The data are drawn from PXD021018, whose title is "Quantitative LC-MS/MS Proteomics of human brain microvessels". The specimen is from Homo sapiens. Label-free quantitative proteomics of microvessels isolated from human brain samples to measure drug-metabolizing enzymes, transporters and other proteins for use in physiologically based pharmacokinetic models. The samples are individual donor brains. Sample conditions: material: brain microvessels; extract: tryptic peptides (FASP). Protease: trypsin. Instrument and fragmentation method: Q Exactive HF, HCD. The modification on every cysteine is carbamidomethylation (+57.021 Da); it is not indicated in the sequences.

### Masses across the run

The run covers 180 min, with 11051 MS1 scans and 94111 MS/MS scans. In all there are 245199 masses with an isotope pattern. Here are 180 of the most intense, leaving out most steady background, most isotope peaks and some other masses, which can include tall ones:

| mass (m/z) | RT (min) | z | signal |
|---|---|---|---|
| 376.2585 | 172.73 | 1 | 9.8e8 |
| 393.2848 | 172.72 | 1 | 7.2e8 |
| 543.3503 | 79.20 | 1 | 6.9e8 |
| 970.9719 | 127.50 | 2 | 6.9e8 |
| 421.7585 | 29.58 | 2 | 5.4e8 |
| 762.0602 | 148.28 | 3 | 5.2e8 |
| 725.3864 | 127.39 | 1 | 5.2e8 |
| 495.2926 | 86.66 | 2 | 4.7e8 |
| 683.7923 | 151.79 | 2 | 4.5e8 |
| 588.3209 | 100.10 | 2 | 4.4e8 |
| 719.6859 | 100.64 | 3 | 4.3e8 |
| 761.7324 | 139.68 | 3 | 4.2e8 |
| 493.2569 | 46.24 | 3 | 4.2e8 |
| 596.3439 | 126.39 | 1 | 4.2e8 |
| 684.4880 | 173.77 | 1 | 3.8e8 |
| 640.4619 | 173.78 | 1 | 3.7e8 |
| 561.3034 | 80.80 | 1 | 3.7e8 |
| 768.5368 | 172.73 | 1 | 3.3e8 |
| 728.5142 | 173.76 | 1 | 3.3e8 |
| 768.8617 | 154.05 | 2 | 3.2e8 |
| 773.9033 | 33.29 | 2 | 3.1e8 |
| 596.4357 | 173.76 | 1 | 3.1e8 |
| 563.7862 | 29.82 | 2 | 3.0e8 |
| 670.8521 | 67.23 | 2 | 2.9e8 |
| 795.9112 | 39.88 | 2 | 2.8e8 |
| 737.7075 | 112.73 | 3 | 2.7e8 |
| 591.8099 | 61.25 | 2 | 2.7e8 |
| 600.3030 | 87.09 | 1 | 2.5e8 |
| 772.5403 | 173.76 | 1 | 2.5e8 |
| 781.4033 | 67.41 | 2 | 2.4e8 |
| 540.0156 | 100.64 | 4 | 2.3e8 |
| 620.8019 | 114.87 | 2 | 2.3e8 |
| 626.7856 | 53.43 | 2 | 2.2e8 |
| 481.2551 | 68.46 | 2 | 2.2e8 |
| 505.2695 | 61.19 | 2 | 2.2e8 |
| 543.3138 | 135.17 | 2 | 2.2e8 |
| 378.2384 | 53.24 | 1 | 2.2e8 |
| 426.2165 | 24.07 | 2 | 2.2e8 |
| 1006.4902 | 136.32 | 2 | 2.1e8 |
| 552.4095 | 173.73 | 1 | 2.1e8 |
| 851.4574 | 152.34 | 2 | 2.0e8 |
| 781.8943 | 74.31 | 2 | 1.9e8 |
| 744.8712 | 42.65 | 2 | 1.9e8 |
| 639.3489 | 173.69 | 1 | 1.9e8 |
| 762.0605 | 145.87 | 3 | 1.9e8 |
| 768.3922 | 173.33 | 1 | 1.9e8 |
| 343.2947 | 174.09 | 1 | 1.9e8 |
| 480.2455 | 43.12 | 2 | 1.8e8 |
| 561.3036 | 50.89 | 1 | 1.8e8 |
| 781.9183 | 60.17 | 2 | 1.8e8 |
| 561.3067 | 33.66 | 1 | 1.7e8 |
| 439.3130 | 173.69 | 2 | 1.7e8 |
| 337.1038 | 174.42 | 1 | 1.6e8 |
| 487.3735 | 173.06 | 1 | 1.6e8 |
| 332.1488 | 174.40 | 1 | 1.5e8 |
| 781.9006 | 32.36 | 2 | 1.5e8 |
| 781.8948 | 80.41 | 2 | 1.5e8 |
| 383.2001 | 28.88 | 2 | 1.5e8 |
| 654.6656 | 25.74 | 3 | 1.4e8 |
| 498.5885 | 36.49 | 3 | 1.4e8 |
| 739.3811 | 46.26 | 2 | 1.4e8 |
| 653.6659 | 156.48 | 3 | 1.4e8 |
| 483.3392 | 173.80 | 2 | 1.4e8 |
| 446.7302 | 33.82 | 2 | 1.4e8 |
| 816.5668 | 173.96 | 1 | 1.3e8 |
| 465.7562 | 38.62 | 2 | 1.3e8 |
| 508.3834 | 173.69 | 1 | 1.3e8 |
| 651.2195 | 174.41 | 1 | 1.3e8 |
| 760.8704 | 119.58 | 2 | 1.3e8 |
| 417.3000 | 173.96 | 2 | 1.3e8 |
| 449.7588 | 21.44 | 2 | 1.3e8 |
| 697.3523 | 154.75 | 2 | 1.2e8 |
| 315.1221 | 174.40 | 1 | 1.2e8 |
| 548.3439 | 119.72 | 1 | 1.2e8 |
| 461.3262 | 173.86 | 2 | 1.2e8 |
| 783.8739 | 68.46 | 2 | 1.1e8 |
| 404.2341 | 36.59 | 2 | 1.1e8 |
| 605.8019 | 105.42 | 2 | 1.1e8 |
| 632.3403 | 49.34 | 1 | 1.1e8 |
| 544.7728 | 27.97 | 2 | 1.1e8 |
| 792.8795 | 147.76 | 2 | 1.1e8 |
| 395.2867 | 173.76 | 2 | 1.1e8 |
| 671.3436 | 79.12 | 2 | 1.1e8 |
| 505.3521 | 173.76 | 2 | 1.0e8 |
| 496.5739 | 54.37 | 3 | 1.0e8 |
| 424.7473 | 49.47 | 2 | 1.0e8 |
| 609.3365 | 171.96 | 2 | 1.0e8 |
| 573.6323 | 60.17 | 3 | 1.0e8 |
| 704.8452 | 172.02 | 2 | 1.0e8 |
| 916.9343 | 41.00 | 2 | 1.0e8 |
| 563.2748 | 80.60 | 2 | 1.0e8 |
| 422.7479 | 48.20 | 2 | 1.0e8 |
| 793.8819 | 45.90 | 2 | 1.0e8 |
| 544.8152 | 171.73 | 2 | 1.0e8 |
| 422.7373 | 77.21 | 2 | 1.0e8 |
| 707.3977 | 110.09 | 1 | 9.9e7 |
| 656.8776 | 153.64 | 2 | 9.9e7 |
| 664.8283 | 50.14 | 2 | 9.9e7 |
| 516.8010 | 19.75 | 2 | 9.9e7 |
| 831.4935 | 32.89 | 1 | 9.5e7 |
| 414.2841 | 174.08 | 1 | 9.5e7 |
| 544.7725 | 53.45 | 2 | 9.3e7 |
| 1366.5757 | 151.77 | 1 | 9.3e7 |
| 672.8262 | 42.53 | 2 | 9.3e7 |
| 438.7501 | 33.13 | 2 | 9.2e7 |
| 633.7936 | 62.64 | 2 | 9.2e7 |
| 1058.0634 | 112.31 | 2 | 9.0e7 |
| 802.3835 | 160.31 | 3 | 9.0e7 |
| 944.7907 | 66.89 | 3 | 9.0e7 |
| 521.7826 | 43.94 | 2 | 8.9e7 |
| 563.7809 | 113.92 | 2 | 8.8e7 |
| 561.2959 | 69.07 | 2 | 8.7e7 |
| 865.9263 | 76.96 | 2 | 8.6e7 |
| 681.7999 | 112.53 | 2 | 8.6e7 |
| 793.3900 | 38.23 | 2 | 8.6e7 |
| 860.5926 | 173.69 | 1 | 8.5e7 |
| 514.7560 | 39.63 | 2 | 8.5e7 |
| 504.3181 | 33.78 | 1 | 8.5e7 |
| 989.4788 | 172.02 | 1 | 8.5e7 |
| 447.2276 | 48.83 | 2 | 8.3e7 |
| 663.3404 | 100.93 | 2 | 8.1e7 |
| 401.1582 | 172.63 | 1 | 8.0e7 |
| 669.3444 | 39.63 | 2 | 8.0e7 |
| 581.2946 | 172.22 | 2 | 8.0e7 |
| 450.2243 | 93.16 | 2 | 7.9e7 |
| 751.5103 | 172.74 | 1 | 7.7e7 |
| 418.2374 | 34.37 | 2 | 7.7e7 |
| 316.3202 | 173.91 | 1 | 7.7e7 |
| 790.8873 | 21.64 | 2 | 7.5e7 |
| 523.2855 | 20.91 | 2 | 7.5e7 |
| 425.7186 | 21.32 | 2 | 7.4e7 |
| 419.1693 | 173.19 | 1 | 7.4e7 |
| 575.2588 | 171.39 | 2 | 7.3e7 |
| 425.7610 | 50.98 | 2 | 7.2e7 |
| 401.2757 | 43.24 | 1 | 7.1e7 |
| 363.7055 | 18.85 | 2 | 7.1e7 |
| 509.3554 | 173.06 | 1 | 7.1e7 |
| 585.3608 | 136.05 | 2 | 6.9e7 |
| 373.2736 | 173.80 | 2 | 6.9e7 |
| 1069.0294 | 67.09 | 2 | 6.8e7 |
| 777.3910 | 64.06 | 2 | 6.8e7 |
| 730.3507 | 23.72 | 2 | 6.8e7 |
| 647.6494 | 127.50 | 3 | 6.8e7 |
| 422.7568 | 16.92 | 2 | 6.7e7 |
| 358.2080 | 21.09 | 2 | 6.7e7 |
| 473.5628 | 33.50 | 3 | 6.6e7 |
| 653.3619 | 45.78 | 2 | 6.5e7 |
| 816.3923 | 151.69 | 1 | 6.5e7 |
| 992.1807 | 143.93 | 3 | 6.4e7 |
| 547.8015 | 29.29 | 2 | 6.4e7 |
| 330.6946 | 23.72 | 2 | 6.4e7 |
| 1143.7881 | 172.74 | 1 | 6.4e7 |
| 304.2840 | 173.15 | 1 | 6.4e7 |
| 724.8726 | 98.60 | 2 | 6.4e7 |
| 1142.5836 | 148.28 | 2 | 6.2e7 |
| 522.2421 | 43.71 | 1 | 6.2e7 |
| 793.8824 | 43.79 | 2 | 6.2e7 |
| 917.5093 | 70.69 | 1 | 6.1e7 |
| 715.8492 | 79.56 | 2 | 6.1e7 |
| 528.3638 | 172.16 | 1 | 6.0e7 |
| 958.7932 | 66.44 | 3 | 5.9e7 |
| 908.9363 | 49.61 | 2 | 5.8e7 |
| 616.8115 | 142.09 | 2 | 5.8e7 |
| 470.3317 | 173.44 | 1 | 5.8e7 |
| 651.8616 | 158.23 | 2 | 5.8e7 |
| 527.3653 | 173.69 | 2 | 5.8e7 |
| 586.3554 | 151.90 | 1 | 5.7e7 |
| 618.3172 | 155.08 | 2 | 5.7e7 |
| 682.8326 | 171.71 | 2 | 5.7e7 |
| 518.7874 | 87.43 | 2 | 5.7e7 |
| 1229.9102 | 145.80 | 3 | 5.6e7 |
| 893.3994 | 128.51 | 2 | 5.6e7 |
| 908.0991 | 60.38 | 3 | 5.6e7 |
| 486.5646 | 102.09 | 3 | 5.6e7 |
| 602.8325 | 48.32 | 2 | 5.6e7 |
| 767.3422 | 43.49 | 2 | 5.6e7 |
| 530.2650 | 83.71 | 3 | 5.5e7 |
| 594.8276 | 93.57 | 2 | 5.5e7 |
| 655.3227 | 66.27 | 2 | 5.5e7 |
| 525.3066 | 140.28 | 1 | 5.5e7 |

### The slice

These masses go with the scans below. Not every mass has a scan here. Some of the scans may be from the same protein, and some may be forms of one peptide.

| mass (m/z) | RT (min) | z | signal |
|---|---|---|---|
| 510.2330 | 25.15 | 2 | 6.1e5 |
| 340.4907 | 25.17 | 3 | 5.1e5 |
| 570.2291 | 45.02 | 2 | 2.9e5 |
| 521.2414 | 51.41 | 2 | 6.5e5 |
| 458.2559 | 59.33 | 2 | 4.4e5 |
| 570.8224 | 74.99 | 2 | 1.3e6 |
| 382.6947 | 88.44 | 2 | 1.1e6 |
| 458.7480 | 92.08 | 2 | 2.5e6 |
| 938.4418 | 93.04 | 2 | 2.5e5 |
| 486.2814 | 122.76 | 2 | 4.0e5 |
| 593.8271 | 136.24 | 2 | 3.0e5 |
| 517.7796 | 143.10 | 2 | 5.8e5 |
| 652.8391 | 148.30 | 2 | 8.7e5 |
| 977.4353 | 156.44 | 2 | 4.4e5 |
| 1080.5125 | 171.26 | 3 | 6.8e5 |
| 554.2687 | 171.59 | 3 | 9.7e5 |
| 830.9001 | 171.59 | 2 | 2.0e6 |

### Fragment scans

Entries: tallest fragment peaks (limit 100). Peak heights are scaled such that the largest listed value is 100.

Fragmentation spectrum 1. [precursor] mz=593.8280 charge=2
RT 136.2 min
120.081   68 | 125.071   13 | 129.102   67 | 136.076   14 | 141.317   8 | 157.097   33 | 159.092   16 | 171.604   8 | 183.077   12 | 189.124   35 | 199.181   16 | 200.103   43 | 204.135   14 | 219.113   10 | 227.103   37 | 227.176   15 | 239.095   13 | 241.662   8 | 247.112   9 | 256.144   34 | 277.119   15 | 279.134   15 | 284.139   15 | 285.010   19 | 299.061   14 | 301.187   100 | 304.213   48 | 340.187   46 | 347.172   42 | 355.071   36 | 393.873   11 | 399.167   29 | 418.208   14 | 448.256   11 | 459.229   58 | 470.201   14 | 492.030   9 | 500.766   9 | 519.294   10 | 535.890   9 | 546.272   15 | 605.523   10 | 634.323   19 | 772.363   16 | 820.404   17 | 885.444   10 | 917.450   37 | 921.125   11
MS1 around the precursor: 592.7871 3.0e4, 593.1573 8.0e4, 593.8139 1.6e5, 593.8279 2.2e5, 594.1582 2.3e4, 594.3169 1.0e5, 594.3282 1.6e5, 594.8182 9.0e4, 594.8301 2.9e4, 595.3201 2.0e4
Peak identities: 189.124 (y(2)), 200.103 (b(2)), 347.172 (b(3)), 418.208 (b(4)), 546.272 (b(5)), 772.363 (b(7)), 885.444 (b(8)), 183.077 (b(2)-NH3), 340.187 (PEI internal), 120.081 (Imm-F)
Rank 1: AQFAQPEILIG, 0.99
Protein: Enoyl-CoA hydratase, mitochondrial (ECHS1, P30084)

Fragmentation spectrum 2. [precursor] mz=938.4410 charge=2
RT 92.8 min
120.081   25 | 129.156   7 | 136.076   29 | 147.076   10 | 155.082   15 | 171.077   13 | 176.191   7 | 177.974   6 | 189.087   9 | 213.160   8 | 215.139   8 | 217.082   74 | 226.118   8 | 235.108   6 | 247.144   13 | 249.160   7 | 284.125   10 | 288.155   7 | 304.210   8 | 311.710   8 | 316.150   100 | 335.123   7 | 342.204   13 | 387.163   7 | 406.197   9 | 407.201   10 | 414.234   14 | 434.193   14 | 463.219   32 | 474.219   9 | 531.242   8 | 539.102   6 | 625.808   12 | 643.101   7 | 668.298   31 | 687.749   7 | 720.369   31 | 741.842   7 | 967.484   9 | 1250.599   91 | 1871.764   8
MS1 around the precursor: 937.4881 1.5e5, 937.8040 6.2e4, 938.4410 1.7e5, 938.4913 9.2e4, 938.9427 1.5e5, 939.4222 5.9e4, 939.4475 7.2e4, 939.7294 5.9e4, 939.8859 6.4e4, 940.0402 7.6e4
Peak identities: 474.219 (y(5)), 531.242 (y(6)), 668.298 (y(7)), 967.484 (y(10)), 1250.599 (y(13)), 625.808 (y(13)^2+), 217.082 (b(2)), 316.150 (b(3)), 463.219 (b(4)), 189.087 (a(2)), 288.155 (a(3)), 155.082 (PG internal), 247.144 (VF internal), 284.125 (PGE internal), 120.081 (Imm-F), 136.076 (Imm-Y)
Rank 1: SEVFYPGETVVHGPGEAT, 0.90
Protein: Sigma non-opioid intracellular receptor 1 (SIGMAR1, Q99720)

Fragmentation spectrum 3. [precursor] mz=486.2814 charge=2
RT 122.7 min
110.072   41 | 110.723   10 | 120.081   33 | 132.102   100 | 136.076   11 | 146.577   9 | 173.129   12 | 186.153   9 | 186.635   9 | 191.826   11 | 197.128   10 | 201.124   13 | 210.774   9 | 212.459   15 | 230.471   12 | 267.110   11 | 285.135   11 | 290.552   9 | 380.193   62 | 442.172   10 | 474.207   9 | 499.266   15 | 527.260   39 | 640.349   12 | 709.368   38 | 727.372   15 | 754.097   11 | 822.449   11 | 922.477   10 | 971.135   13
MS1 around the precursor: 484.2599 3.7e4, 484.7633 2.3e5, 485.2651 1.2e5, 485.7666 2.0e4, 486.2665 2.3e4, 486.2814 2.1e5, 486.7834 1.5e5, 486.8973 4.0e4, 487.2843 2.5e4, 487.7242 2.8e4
Peak identities: 132.102 (y(1)), 380.193 (b(3)), 527.260 (b(4)), 640.349 (b(5)), 727.372 (b(6)), 709.368 (b(6)-H2O), 822.449 (b(7)-H2O), 499.266 (a(4)), 173.129 (IS-CO internal), 201.124 (IS internal), 267.110 (EH internal), 285.135 (HF internal), 110.072 (Imm-H), 120.081 (Imm-F)
Rank 1: IEHFISIL, 0.99
Protein: Volume-regulated anion channel subunit LRRC8C (LRRC8C, Q8TDW0) (or a close relative)

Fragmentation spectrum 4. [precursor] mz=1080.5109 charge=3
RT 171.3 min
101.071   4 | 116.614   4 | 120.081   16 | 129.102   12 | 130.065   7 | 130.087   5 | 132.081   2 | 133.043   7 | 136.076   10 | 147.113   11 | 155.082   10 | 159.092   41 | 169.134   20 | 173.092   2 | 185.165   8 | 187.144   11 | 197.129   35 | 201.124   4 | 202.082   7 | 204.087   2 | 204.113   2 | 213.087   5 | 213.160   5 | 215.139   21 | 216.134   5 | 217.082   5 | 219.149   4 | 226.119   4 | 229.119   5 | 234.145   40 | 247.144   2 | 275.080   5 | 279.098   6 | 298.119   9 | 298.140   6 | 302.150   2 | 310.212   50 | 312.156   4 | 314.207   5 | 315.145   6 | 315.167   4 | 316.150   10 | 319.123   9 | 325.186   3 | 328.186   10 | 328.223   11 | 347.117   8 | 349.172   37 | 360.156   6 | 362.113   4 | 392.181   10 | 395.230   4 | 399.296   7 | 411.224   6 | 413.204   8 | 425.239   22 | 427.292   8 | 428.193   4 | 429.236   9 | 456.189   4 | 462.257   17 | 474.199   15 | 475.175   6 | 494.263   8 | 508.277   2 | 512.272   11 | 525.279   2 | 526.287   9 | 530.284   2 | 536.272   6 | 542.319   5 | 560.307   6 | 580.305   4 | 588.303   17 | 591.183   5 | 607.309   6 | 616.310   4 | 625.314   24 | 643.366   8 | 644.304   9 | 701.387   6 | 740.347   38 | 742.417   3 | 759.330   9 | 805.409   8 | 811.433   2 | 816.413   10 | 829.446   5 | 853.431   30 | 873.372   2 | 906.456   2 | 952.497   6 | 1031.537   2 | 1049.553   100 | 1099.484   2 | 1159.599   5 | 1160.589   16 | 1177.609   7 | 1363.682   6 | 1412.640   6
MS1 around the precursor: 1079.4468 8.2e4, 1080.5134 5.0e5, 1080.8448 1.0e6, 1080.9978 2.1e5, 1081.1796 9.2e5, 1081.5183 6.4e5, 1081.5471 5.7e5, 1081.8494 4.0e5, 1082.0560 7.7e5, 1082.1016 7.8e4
Peak identities: 147.113 (y(1)), 234.145 (y(2)), 349.172 (y(3)), 462.257 (y(4)), 625.314 (y(5)), 740.347 (y(6)), 853.431 (y(7)), 952.497 (y(8)), 1049.553 (y(9)), 525.279 (y(9)^2+), 1177.609 (y(10)), 1363.682 (y(11)), 215.139 (b(2)), 328.223 (b(3)), 427.292 (b(4)), 542.319 (b(5)), 643.366 (b(6)), 129.102 (y(1)-H2O), 130.087 (y(1)-NH3), 216.134 (y(2)-H2O), 607.309 (y(5)-H2O), 1031.537 (y(9)-H2O), 1159.599 (y(10)-H2O), 1160.589 (y(10)-NH3), 580.305 (y(10)-H2O^2+), 197.129 (b(2)-H2O), 310.212 (b(3)-H2O), 187.144 (a(2)), 399.296 (a(4)), 155.082 (PG internal), 185.165 (IV-CO internal), 201.124 (ID-CO internal), 202.082 (NS internal), 213.160 (IV internal), 217.082 (DT internal), 226.119 (QP internal), 229.119 (ID internal), 275.080 (NC internal), 279.098 (DY internal), 298.140 (VDT-H2O internal), 302.150 (PGF internal), 314.207 (TIV internal), 315.145 (WQ internal), 316.150 (VDT internal), 319.123 (CW-CO internal), 325.186 (QPV internal), 328.186 (IVD internal), 347.117 (CW internal), 362.113 (SNC internal), 392.181 (IDY internal), 413.204 (VDTP internal), 425.239 (PVID internal), 429.236 (TIVD internal), 474.199 (PGFGD internal), 475.175 (CWQ internal), 588.303 (PVIDY internal), 701.387 (PVIDYI internal), 101.071 (Imm-Q), 120.081 (Imm-F), 133.043 (Imm-C(cam)), 136.076 (Imm-Y), 159.092 (Imm-W)
Rank 1: LTIVDTPGFGDAVDNSNCWQPVIDYIDSK, 0.99
Protein: Septin-7 (SEPTIN7, Q16181)

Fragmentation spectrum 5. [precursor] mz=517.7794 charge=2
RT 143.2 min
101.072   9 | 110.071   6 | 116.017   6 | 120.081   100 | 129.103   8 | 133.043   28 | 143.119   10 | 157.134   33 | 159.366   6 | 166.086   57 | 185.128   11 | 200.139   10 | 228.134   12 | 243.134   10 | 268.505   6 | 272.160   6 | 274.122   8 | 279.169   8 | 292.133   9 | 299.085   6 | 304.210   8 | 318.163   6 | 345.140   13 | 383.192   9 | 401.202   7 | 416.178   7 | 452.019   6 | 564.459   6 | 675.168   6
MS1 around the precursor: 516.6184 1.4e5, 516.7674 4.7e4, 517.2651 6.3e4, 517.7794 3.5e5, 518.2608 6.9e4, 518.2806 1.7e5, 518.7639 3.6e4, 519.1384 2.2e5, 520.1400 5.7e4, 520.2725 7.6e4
Peak identities: 166.086 (y(1)), 279.169 (y(2)), 185.128 (b(2)), 272.160 (b(3)), 401.202 (b(4)), 383.192 (b(4)-H2O), 157.134 (a(2)), 200.139 (IN-CO internal), 228.134 (IN internal), 345.140 (SEQ internal), 101.072 (Imm-Q), 120.081 (Imm-F)
Rank 1: ALSEQINIF, 0.99
Protein: Cytoplasmic dynein 1 intermediate chain 2 (DYNC1I2, Q13409)

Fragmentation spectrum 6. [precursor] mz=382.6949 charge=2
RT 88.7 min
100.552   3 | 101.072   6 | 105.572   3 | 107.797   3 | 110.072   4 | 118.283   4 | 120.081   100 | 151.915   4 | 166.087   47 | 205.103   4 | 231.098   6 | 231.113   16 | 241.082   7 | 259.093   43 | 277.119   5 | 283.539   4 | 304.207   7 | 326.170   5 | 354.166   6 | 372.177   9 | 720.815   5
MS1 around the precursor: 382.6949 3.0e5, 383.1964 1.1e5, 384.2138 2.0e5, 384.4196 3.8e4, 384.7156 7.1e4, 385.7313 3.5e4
Peak identities: none
Rank 1: unidentified

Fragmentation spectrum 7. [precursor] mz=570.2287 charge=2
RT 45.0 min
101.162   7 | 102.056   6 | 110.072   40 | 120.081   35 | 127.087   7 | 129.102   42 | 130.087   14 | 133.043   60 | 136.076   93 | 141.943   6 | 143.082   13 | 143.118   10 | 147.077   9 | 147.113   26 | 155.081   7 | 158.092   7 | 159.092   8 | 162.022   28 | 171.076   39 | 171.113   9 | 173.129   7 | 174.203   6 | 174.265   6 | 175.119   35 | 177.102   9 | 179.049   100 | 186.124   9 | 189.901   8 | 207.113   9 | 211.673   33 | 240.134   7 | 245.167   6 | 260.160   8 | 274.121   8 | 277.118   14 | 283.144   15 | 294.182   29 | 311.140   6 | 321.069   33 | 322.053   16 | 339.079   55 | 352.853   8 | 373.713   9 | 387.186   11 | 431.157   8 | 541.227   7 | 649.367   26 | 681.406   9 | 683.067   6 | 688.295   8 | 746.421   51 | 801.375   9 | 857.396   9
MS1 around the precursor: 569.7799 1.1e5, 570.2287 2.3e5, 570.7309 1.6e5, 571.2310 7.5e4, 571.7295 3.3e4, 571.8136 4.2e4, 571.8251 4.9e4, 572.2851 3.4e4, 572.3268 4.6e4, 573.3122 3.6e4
Peak identities: 179.049 (y(1)), 339.079 (y(2)), 387.186 (b(3)), 688.295 (b(5)), 801.375 (b(6)), 321.069 (y(2)-H2O), 240.134 (b(2)-H2O), 102.056 (Imm-E), 133.043 (Imm-C(cam)), 159.092 (Imm-W)
Rank 1: KEEDWICC, 0.95
Protein: Myelin-associated oligodendrocyte basic protein (MOBP, Q13875)

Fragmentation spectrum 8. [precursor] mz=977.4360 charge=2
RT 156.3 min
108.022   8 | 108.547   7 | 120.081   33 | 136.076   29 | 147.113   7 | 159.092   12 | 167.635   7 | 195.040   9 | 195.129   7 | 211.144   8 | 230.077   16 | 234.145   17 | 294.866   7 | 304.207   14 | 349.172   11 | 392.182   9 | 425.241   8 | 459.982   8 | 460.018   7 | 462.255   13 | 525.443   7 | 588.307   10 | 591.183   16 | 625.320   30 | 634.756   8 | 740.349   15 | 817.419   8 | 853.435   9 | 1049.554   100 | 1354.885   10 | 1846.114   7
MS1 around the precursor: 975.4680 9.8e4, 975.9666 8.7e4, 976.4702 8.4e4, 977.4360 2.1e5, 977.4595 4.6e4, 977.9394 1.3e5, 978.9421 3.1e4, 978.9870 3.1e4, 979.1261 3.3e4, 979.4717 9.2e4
Compared with scan 4, the neutral mass is about 1285.65 Da lighter. Shared peaks include that scan's y(1), y(2), y(3), y(4), y(5), y(6), y(7) and y(9).
Peak identities: 147.113 (y(1)), 234.145 (y(2)), 349.172 (y(3)), 462.255 (y(4)), 625.320 (y(5)), 740.349 (y(6)), 853.435 (y(7)), 1049.554 (y(9)), 230.077 (b(2)), 591.183 (b(5)), 392.182 (IDY internal), 425.241 (PVID internal), 588.307 (PVIDY internal), 136.076 (Imm-Y), 159.092 (Imm-W)
Rank 1: DNSNCWQPVIDYIDSK, 0.99
Protein: Septin-7 (SEPTIN7, Q16181)

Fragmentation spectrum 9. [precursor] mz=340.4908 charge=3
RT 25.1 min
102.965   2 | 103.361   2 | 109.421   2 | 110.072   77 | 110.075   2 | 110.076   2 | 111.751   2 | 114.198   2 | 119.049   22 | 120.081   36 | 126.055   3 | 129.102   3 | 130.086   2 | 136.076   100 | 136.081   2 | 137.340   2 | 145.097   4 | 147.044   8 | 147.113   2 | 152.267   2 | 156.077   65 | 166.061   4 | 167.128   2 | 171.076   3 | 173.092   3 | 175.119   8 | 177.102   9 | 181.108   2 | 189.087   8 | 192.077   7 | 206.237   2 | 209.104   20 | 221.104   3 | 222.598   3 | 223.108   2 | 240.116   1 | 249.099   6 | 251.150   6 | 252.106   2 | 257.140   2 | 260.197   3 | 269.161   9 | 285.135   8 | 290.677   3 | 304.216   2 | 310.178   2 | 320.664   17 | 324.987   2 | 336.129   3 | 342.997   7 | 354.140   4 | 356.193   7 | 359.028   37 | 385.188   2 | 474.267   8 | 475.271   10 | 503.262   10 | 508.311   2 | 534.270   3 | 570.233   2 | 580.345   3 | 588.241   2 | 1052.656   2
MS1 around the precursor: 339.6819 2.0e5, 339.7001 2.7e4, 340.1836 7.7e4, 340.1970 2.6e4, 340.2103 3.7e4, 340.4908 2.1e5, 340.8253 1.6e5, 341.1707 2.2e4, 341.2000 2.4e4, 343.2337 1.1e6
Peak identities: 156.077 (y(1)), 269.161 (y(2)), 356.193 (y(3)), 503.262 (y(4)), 320.664 (y(5)^2+), 385.188 (y(6)^2+), 251.150 (y(2)-H2O), 223.108 (a(2)), 257.140 (HF-CO internal), 285.135 (HF internal), 336.129 (SEH-H2O internal), 354.140 (SEH internal), 110.072 (Imm-H), 120.081 (Imm-F), 136.076 (Imm-Y)
Rank 1: YSEHFSIH, 0.99
Protein: Myelin-associated oligodendrocyte basic protein (MOBP, Q13875)

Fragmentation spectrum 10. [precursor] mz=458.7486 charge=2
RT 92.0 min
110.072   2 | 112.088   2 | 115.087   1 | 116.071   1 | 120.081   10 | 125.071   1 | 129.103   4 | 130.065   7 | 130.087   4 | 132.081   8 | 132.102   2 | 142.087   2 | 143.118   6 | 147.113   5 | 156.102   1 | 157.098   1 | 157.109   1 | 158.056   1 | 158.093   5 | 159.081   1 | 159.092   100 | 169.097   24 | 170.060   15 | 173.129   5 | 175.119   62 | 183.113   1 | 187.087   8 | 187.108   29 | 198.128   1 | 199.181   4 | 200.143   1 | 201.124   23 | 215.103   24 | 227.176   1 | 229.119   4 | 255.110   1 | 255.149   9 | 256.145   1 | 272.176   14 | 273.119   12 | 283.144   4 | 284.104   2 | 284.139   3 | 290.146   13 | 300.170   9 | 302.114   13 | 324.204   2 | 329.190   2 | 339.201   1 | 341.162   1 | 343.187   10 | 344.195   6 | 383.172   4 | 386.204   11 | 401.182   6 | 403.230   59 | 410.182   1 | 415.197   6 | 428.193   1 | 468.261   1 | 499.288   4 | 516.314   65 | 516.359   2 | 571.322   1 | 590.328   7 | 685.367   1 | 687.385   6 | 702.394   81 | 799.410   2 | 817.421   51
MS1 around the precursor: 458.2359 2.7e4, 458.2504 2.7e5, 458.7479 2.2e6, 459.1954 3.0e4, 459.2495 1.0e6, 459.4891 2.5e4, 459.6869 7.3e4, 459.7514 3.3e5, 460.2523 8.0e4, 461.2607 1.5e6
Peak identities: 132.102 (y(1)), 403.230 (y(3)), 516.314 (y(4)), 702.394 (y(5)), 817.421 (y(6)), 215.103 (b(2)), 401.182 (b(3)), 386.204 (y(3)-NH3), 499.288 (y(4)-NH3), 685.367 (y(5)-NH3), 343.187 (y(5)-NH3^2+), 799.410 (y(6)-H2O), 383.172 (b(3)-H2O), 187.108 (a(2)), 201.124 (LD-CO internal), 229.119 (LD internal), 272.176 (WL-CO internal), 300.170 (WL internal), 302.114 (DW internal), 415.197 (DWL internal), 112.088 (Imm-R-NH3), 159.092 (Imm-W)
Rank 1: VDWLDRL, 0.98
Protein: Phosphatidylinositol 3-kinase catalytic subunit type 3 (PIK3C3, Q8NEB9)

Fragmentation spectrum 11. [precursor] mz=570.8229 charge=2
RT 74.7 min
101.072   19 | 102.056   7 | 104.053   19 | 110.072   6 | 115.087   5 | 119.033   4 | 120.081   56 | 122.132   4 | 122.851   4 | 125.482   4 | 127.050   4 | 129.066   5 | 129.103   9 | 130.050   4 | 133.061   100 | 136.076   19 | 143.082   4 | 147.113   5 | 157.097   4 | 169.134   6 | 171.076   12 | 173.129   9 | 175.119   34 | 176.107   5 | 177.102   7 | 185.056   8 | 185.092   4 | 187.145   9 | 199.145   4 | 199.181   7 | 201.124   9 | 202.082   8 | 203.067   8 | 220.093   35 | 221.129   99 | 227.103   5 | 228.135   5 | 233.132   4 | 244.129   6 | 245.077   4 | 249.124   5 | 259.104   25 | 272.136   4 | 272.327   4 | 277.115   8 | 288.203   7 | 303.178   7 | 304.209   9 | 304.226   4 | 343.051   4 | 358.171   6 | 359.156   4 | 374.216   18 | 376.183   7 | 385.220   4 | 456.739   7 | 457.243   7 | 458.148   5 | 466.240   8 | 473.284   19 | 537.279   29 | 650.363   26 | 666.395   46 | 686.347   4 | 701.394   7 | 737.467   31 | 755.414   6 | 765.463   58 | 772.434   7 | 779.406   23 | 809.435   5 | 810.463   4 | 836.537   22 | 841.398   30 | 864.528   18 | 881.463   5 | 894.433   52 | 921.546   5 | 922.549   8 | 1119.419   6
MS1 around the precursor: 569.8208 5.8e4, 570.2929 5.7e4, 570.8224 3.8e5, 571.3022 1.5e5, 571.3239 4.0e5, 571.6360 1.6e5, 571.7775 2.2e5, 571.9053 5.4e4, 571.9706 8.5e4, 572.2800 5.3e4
Peak identities: 133.061 (y(1)), 220.093 (y(2)), 277.115 (y(3)), 376.183 (y(4)), 272.136 (b(2)), 385.220 (b(3)), 666.395 (b(6)), 765.463 (b(7)), 864.528 (b(8)), 921.546 (b(9)), 202.082 (y(2)-H2O), 203.067 (y(2)-NH3), 259.104 (y(3)-H2O), 358.171 (y(4)-H2O), 359.156 (y(4)-NH3), 457.243 (y(5)-H2O), 737.467 (a(7)), 836.537 (a(8)), 244.129 (VGS internal)
Rank 1: DRLPLAVVGSN, 0.99
Protein: Septin-7 (SEPTIN7, Q16181)

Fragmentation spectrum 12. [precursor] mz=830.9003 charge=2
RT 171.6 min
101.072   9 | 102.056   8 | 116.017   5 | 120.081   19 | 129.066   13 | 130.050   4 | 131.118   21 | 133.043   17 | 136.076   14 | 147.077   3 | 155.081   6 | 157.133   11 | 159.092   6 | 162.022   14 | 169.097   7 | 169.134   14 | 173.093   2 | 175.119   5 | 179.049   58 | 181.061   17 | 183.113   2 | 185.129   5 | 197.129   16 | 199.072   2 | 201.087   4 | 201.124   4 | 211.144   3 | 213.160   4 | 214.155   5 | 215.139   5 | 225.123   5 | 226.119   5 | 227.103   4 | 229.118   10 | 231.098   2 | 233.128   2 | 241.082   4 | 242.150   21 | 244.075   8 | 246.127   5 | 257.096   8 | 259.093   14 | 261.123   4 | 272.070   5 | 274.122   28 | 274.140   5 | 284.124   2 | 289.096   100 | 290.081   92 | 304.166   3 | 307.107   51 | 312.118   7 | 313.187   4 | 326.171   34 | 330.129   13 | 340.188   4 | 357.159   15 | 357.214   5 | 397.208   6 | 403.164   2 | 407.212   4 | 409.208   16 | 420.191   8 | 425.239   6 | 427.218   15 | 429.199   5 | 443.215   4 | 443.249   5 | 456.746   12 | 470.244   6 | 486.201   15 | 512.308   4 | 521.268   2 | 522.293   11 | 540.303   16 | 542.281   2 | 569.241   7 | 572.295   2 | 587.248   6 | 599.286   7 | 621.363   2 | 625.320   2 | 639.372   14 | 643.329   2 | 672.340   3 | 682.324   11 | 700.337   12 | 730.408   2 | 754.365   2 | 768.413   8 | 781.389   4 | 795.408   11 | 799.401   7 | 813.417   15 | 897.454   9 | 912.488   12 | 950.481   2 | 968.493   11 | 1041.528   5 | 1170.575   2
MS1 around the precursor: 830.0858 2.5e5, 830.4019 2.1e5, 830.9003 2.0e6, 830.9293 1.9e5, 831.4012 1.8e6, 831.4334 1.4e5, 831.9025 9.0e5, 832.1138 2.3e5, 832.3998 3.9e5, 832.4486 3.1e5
Peak identities: 179.049 (y(1)), 307.107 (y(2)), 420.191 (y(3)), 274.122 (b(2)), 470.244 (b(4)), 599.286 (b(5)), 700.337 (b(6)), 813.417 (b(7)), 912.488 (b(8)), 1041.528 (b(9)), 1170.575 (b(10)), 289.096 (y(2)-H2O), 290.081 (y(2)-NH3), 403.164 (y(3)-NH3), 682.324 (b(6)-H2O), 795.408 (b(7)-H2O), 246.127 (a(2)), 672.340 (a(6)), 312.118 (EEA-H2O internal), 313.187 (AIQ internal), 326.171 (PVE internal), 330.129 (EEA internal), 357.159 (CPV internal), 427.218 (PVET internal), 429.199 (VEEA internal), 443.215 (EEAI internal), 443.249 (VETL internal), 486.201 (CPVE internal), 540.303 (PVETL internal), 639.372 (PVETLV internal), 101.072 (Imm-Q), 102.056 (Imm-E), 133.043 (Imm-C(cam))
Rank 1: ICPVETLVEEAIQC, 0.99
Protein: Enoyl-CoA hydratase, mitochondrial (ECHS1, P30084)

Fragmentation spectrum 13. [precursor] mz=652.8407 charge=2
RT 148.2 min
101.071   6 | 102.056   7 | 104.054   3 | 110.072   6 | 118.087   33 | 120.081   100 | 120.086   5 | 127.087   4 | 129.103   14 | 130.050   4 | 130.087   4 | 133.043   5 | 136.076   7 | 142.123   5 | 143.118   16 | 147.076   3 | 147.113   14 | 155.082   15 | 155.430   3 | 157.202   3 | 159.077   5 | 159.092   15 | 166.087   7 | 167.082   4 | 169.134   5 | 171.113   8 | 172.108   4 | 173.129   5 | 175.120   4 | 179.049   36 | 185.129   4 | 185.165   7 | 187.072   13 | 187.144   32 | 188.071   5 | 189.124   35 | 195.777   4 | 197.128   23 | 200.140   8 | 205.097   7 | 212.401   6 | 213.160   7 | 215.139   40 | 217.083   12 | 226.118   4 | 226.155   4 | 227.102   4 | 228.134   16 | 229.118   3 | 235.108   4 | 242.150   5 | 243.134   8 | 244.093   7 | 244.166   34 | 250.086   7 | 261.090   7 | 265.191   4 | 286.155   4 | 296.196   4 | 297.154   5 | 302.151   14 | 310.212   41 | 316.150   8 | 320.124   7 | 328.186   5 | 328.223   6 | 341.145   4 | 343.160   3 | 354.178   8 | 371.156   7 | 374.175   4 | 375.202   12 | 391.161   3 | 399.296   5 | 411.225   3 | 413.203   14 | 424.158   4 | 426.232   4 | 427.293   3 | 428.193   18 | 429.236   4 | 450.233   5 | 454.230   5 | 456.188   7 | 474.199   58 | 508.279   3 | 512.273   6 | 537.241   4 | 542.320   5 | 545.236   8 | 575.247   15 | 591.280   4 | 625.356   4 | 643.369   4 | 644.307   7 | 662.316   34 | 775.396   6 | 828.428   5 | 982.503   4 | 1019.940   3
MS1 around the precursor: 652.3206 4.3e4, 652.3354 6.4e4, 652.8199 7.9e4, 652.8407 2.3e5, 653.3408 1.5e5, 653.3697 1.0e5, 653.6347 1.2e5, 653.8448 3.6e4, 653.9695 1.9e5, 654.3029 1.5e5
Compared with scan 4, the neutral mass is about 1934.84 Da lighter. The peaks in common include that scan's b(2), b(3), b(4), b(5) and b(6).
Peak identities: 118.087 (y(1)), 189.124 (y(2)), 662.316 (y(7)), 215.139 (b(2)), 328.223 (b(3)), 427.293 (b(4)), 542.320 (b(5)), 643.369 (b(6)), 171.113 (y(2)-H2O), 343.160 (y(4)-H2O), 644.307 (y(7)-H2O), 197.128 (b(2)-H2O), 310.212 (b(3)-H2O), 625.356 (b(6)-H2O), 187.144 (a(2)), 399.296 (a(4)), 244.093 (GDA internal), 302.151 (PGF internal), 316.150 (VDT internal), 320.124 (FGD internal), 328.186 (IVD internal), 371.156 (DTPG internal), 391.161 (FGDA internal), 413.203 (VDTP internal), 429.236 (TIVD internal), 474.199 (PGFGD internal), 545.236 (PGFGDA internal), 120.081 (Imm-F)
Rank 1: LTIVDTPGFGDAV, 0.99
Protein: Septin-7 (SEPTIN7, Q16181) (or a close relative)

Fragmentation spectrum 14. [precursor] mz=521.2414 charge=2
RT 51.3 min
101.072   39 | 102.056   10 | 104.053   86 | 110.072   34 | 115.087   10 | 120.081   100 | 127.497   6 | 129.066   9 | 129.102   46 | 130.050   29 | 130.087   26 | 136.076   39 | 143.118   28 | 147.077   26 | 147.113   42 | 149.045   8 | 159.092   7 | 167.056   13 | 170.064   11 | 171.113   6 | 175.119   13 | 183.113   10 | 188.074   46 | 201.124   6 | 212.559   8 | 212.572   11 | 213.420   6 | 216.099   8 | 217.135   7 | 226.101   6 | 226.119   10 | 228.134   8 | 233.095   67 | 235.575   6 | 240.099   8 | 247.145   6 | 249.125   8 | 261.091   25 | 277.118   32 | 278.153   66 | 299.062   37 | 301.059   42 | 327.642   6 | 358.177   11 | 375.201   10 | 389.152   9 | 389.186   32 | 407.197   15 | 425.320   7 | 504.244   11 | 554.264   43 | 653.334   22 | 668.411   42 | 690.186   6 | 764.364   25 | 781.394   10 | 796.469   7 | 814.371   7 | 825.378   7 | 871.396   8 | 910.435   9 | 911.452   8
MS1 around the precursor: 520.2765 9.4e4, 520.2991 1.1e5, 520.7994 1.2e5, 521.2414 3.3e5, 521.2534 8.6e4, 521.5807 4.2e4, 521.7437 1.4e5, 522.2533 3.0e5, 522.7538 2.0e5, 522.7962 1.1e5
Peak identities: 147.113 (y(1)), 278.153 (y(2)), 407.197 (y(3)), 554.264 (y(4)), 653.334 (y(5)), 781.394 (y(6)), 910.435 (y(7)), 261.091 (b(2)), 389.152 (b(3)), 129.102 (y(1)-H2O), 130.087 (y(1)-NH3), 389.186 (y(3)-H2O), 764.364 (y(6)-NH3), 233.095 (a(2)), 228.134 (QV internal), 247.145 (VF internal), 249.125 (FE-CO internal), 277.118 (FE internal), 375.201 (QVF internal), 504.244 (EQVF internal), 101.072 (Imm-Q), 102.056 (Imm-E), 104.053 (Imm-M), 120.081 (Imm-F)
Rank 1: MEQVFEMK, 0.99
Protein: Septin-7 (SEPTIN7, Q16181)

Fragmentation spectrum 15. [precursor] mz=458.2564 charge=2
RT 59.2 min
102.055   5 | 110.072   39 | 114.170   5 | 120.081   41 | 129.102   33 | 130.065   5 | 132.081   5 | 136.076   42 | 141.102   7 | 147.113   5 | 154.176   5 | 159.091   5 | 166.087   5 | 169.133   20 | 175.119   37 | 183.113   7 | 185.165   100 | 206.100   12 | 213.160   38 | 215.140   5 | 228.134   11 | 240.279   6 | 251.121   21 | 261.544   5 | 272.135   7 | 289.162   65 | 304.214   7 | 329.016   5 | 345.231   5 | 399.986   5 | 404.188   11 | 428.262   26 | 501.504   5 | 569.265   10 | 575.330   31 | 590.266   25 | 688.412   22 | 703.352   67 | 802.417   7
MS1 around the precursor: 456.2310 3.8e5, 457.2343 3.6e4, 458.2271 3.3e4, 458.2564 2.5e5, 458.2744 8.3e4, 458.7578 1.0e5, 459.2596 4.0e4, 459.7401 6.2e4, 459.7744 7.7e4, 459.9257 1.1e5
Peak identities: 175.119 (y(1)), 289.162 (y(2)), 404.188 (y(3)), 590.266 (y(4)), 703.352 (y(5)), 802.417 (y(6)), 213.160 (b(2)), 272.135 (y(2)-NH3), 185.165 (a(2)), 159.091 (Imm-W)
Rank 1: IVLWDNR, 0.99
Protein: Cytoplasmic dynein 1 intermediate chain 2 (DYNC1I2, Q13409) (or a close relative)

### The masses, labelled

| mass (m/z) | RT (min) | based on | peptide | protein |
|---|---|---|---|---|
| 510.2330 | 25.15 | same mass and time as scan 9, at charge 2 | YSEHFSIH | MOBP |
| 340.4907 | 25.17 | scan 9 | YSEHFSIH | MOBP |
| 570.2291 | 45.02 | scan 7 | KEEDWICC | MOBP |
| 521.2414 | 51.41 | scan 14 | MEQVFEMK | SEPTIN7 |
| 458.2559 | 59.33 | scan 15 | IVLWDNR | DYNC1I2 (or a close relative) |
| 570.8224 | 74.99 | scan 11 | DRLPLAVVGSN | SEPTIN7 |
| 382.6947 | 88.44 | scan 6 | unknown | - |
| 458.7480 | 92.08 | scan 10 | VDWLDRL | PIK3C3 |
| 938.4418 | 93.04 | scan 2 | SEVFYPGETVVHGPGEAT | SIGMAR1 |
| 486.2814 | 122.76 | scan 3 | IEHFISIL | LRRC8C (or a close relative) |
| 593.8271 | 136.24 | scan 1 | AQFAQPEILIG | ECHS1 |
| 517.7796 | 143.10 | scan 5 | ALSEQINIF | DYNC1I2 |
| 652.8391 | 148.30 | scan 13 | LTIVDTPGFGDAV | SEPTIN7 (or a close relative) |
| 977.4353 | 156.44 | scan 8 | DNSNCWQPVIDYIDSK | SEPTIN7 |
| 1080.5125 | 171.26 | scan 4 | LTIVDTPGFGDAVDNSNCWQPVIDYIDSK | SEPTIN7 |
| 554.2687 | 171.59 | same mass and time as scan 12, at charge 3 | ICPVETLVEEAIQC | ECHS1 |
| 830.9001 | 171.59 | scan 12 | ICPVETLVEEAIQC | ECHS1 |

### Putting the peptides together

- Scans 1 and 12: 2 peptides of Enoyl-CoA hydratase, mitochondrial (ECHS1, P30084). These scans cover residues 158-168 and 212-225 of its 290 residues.
- Scans 4, 8, 11, 13 and 14: 5 peptides of Septin-7 (SEPTIN7, Q16181). These scans cover residues 109-137, 242-252 and 357-364 of its 437 residues. 1 of the peptides could also come from a close relative.
- Scans 5 and 15: 2 peptides of Cytoplasmic dynein 1 intermediate chain 2 (DYNC1I2, Q13409). These scans cover residues 236-244 and 357-363 of its 638 residues. 1 of the peptides could also come from a close relative.
- Scans 7 and 9: 2 peptides of Myelin-associated oligodendrocyte basic protein (MOBP, Q13875). These scans cover residues 18-25 and 56-63 of its 183 residues.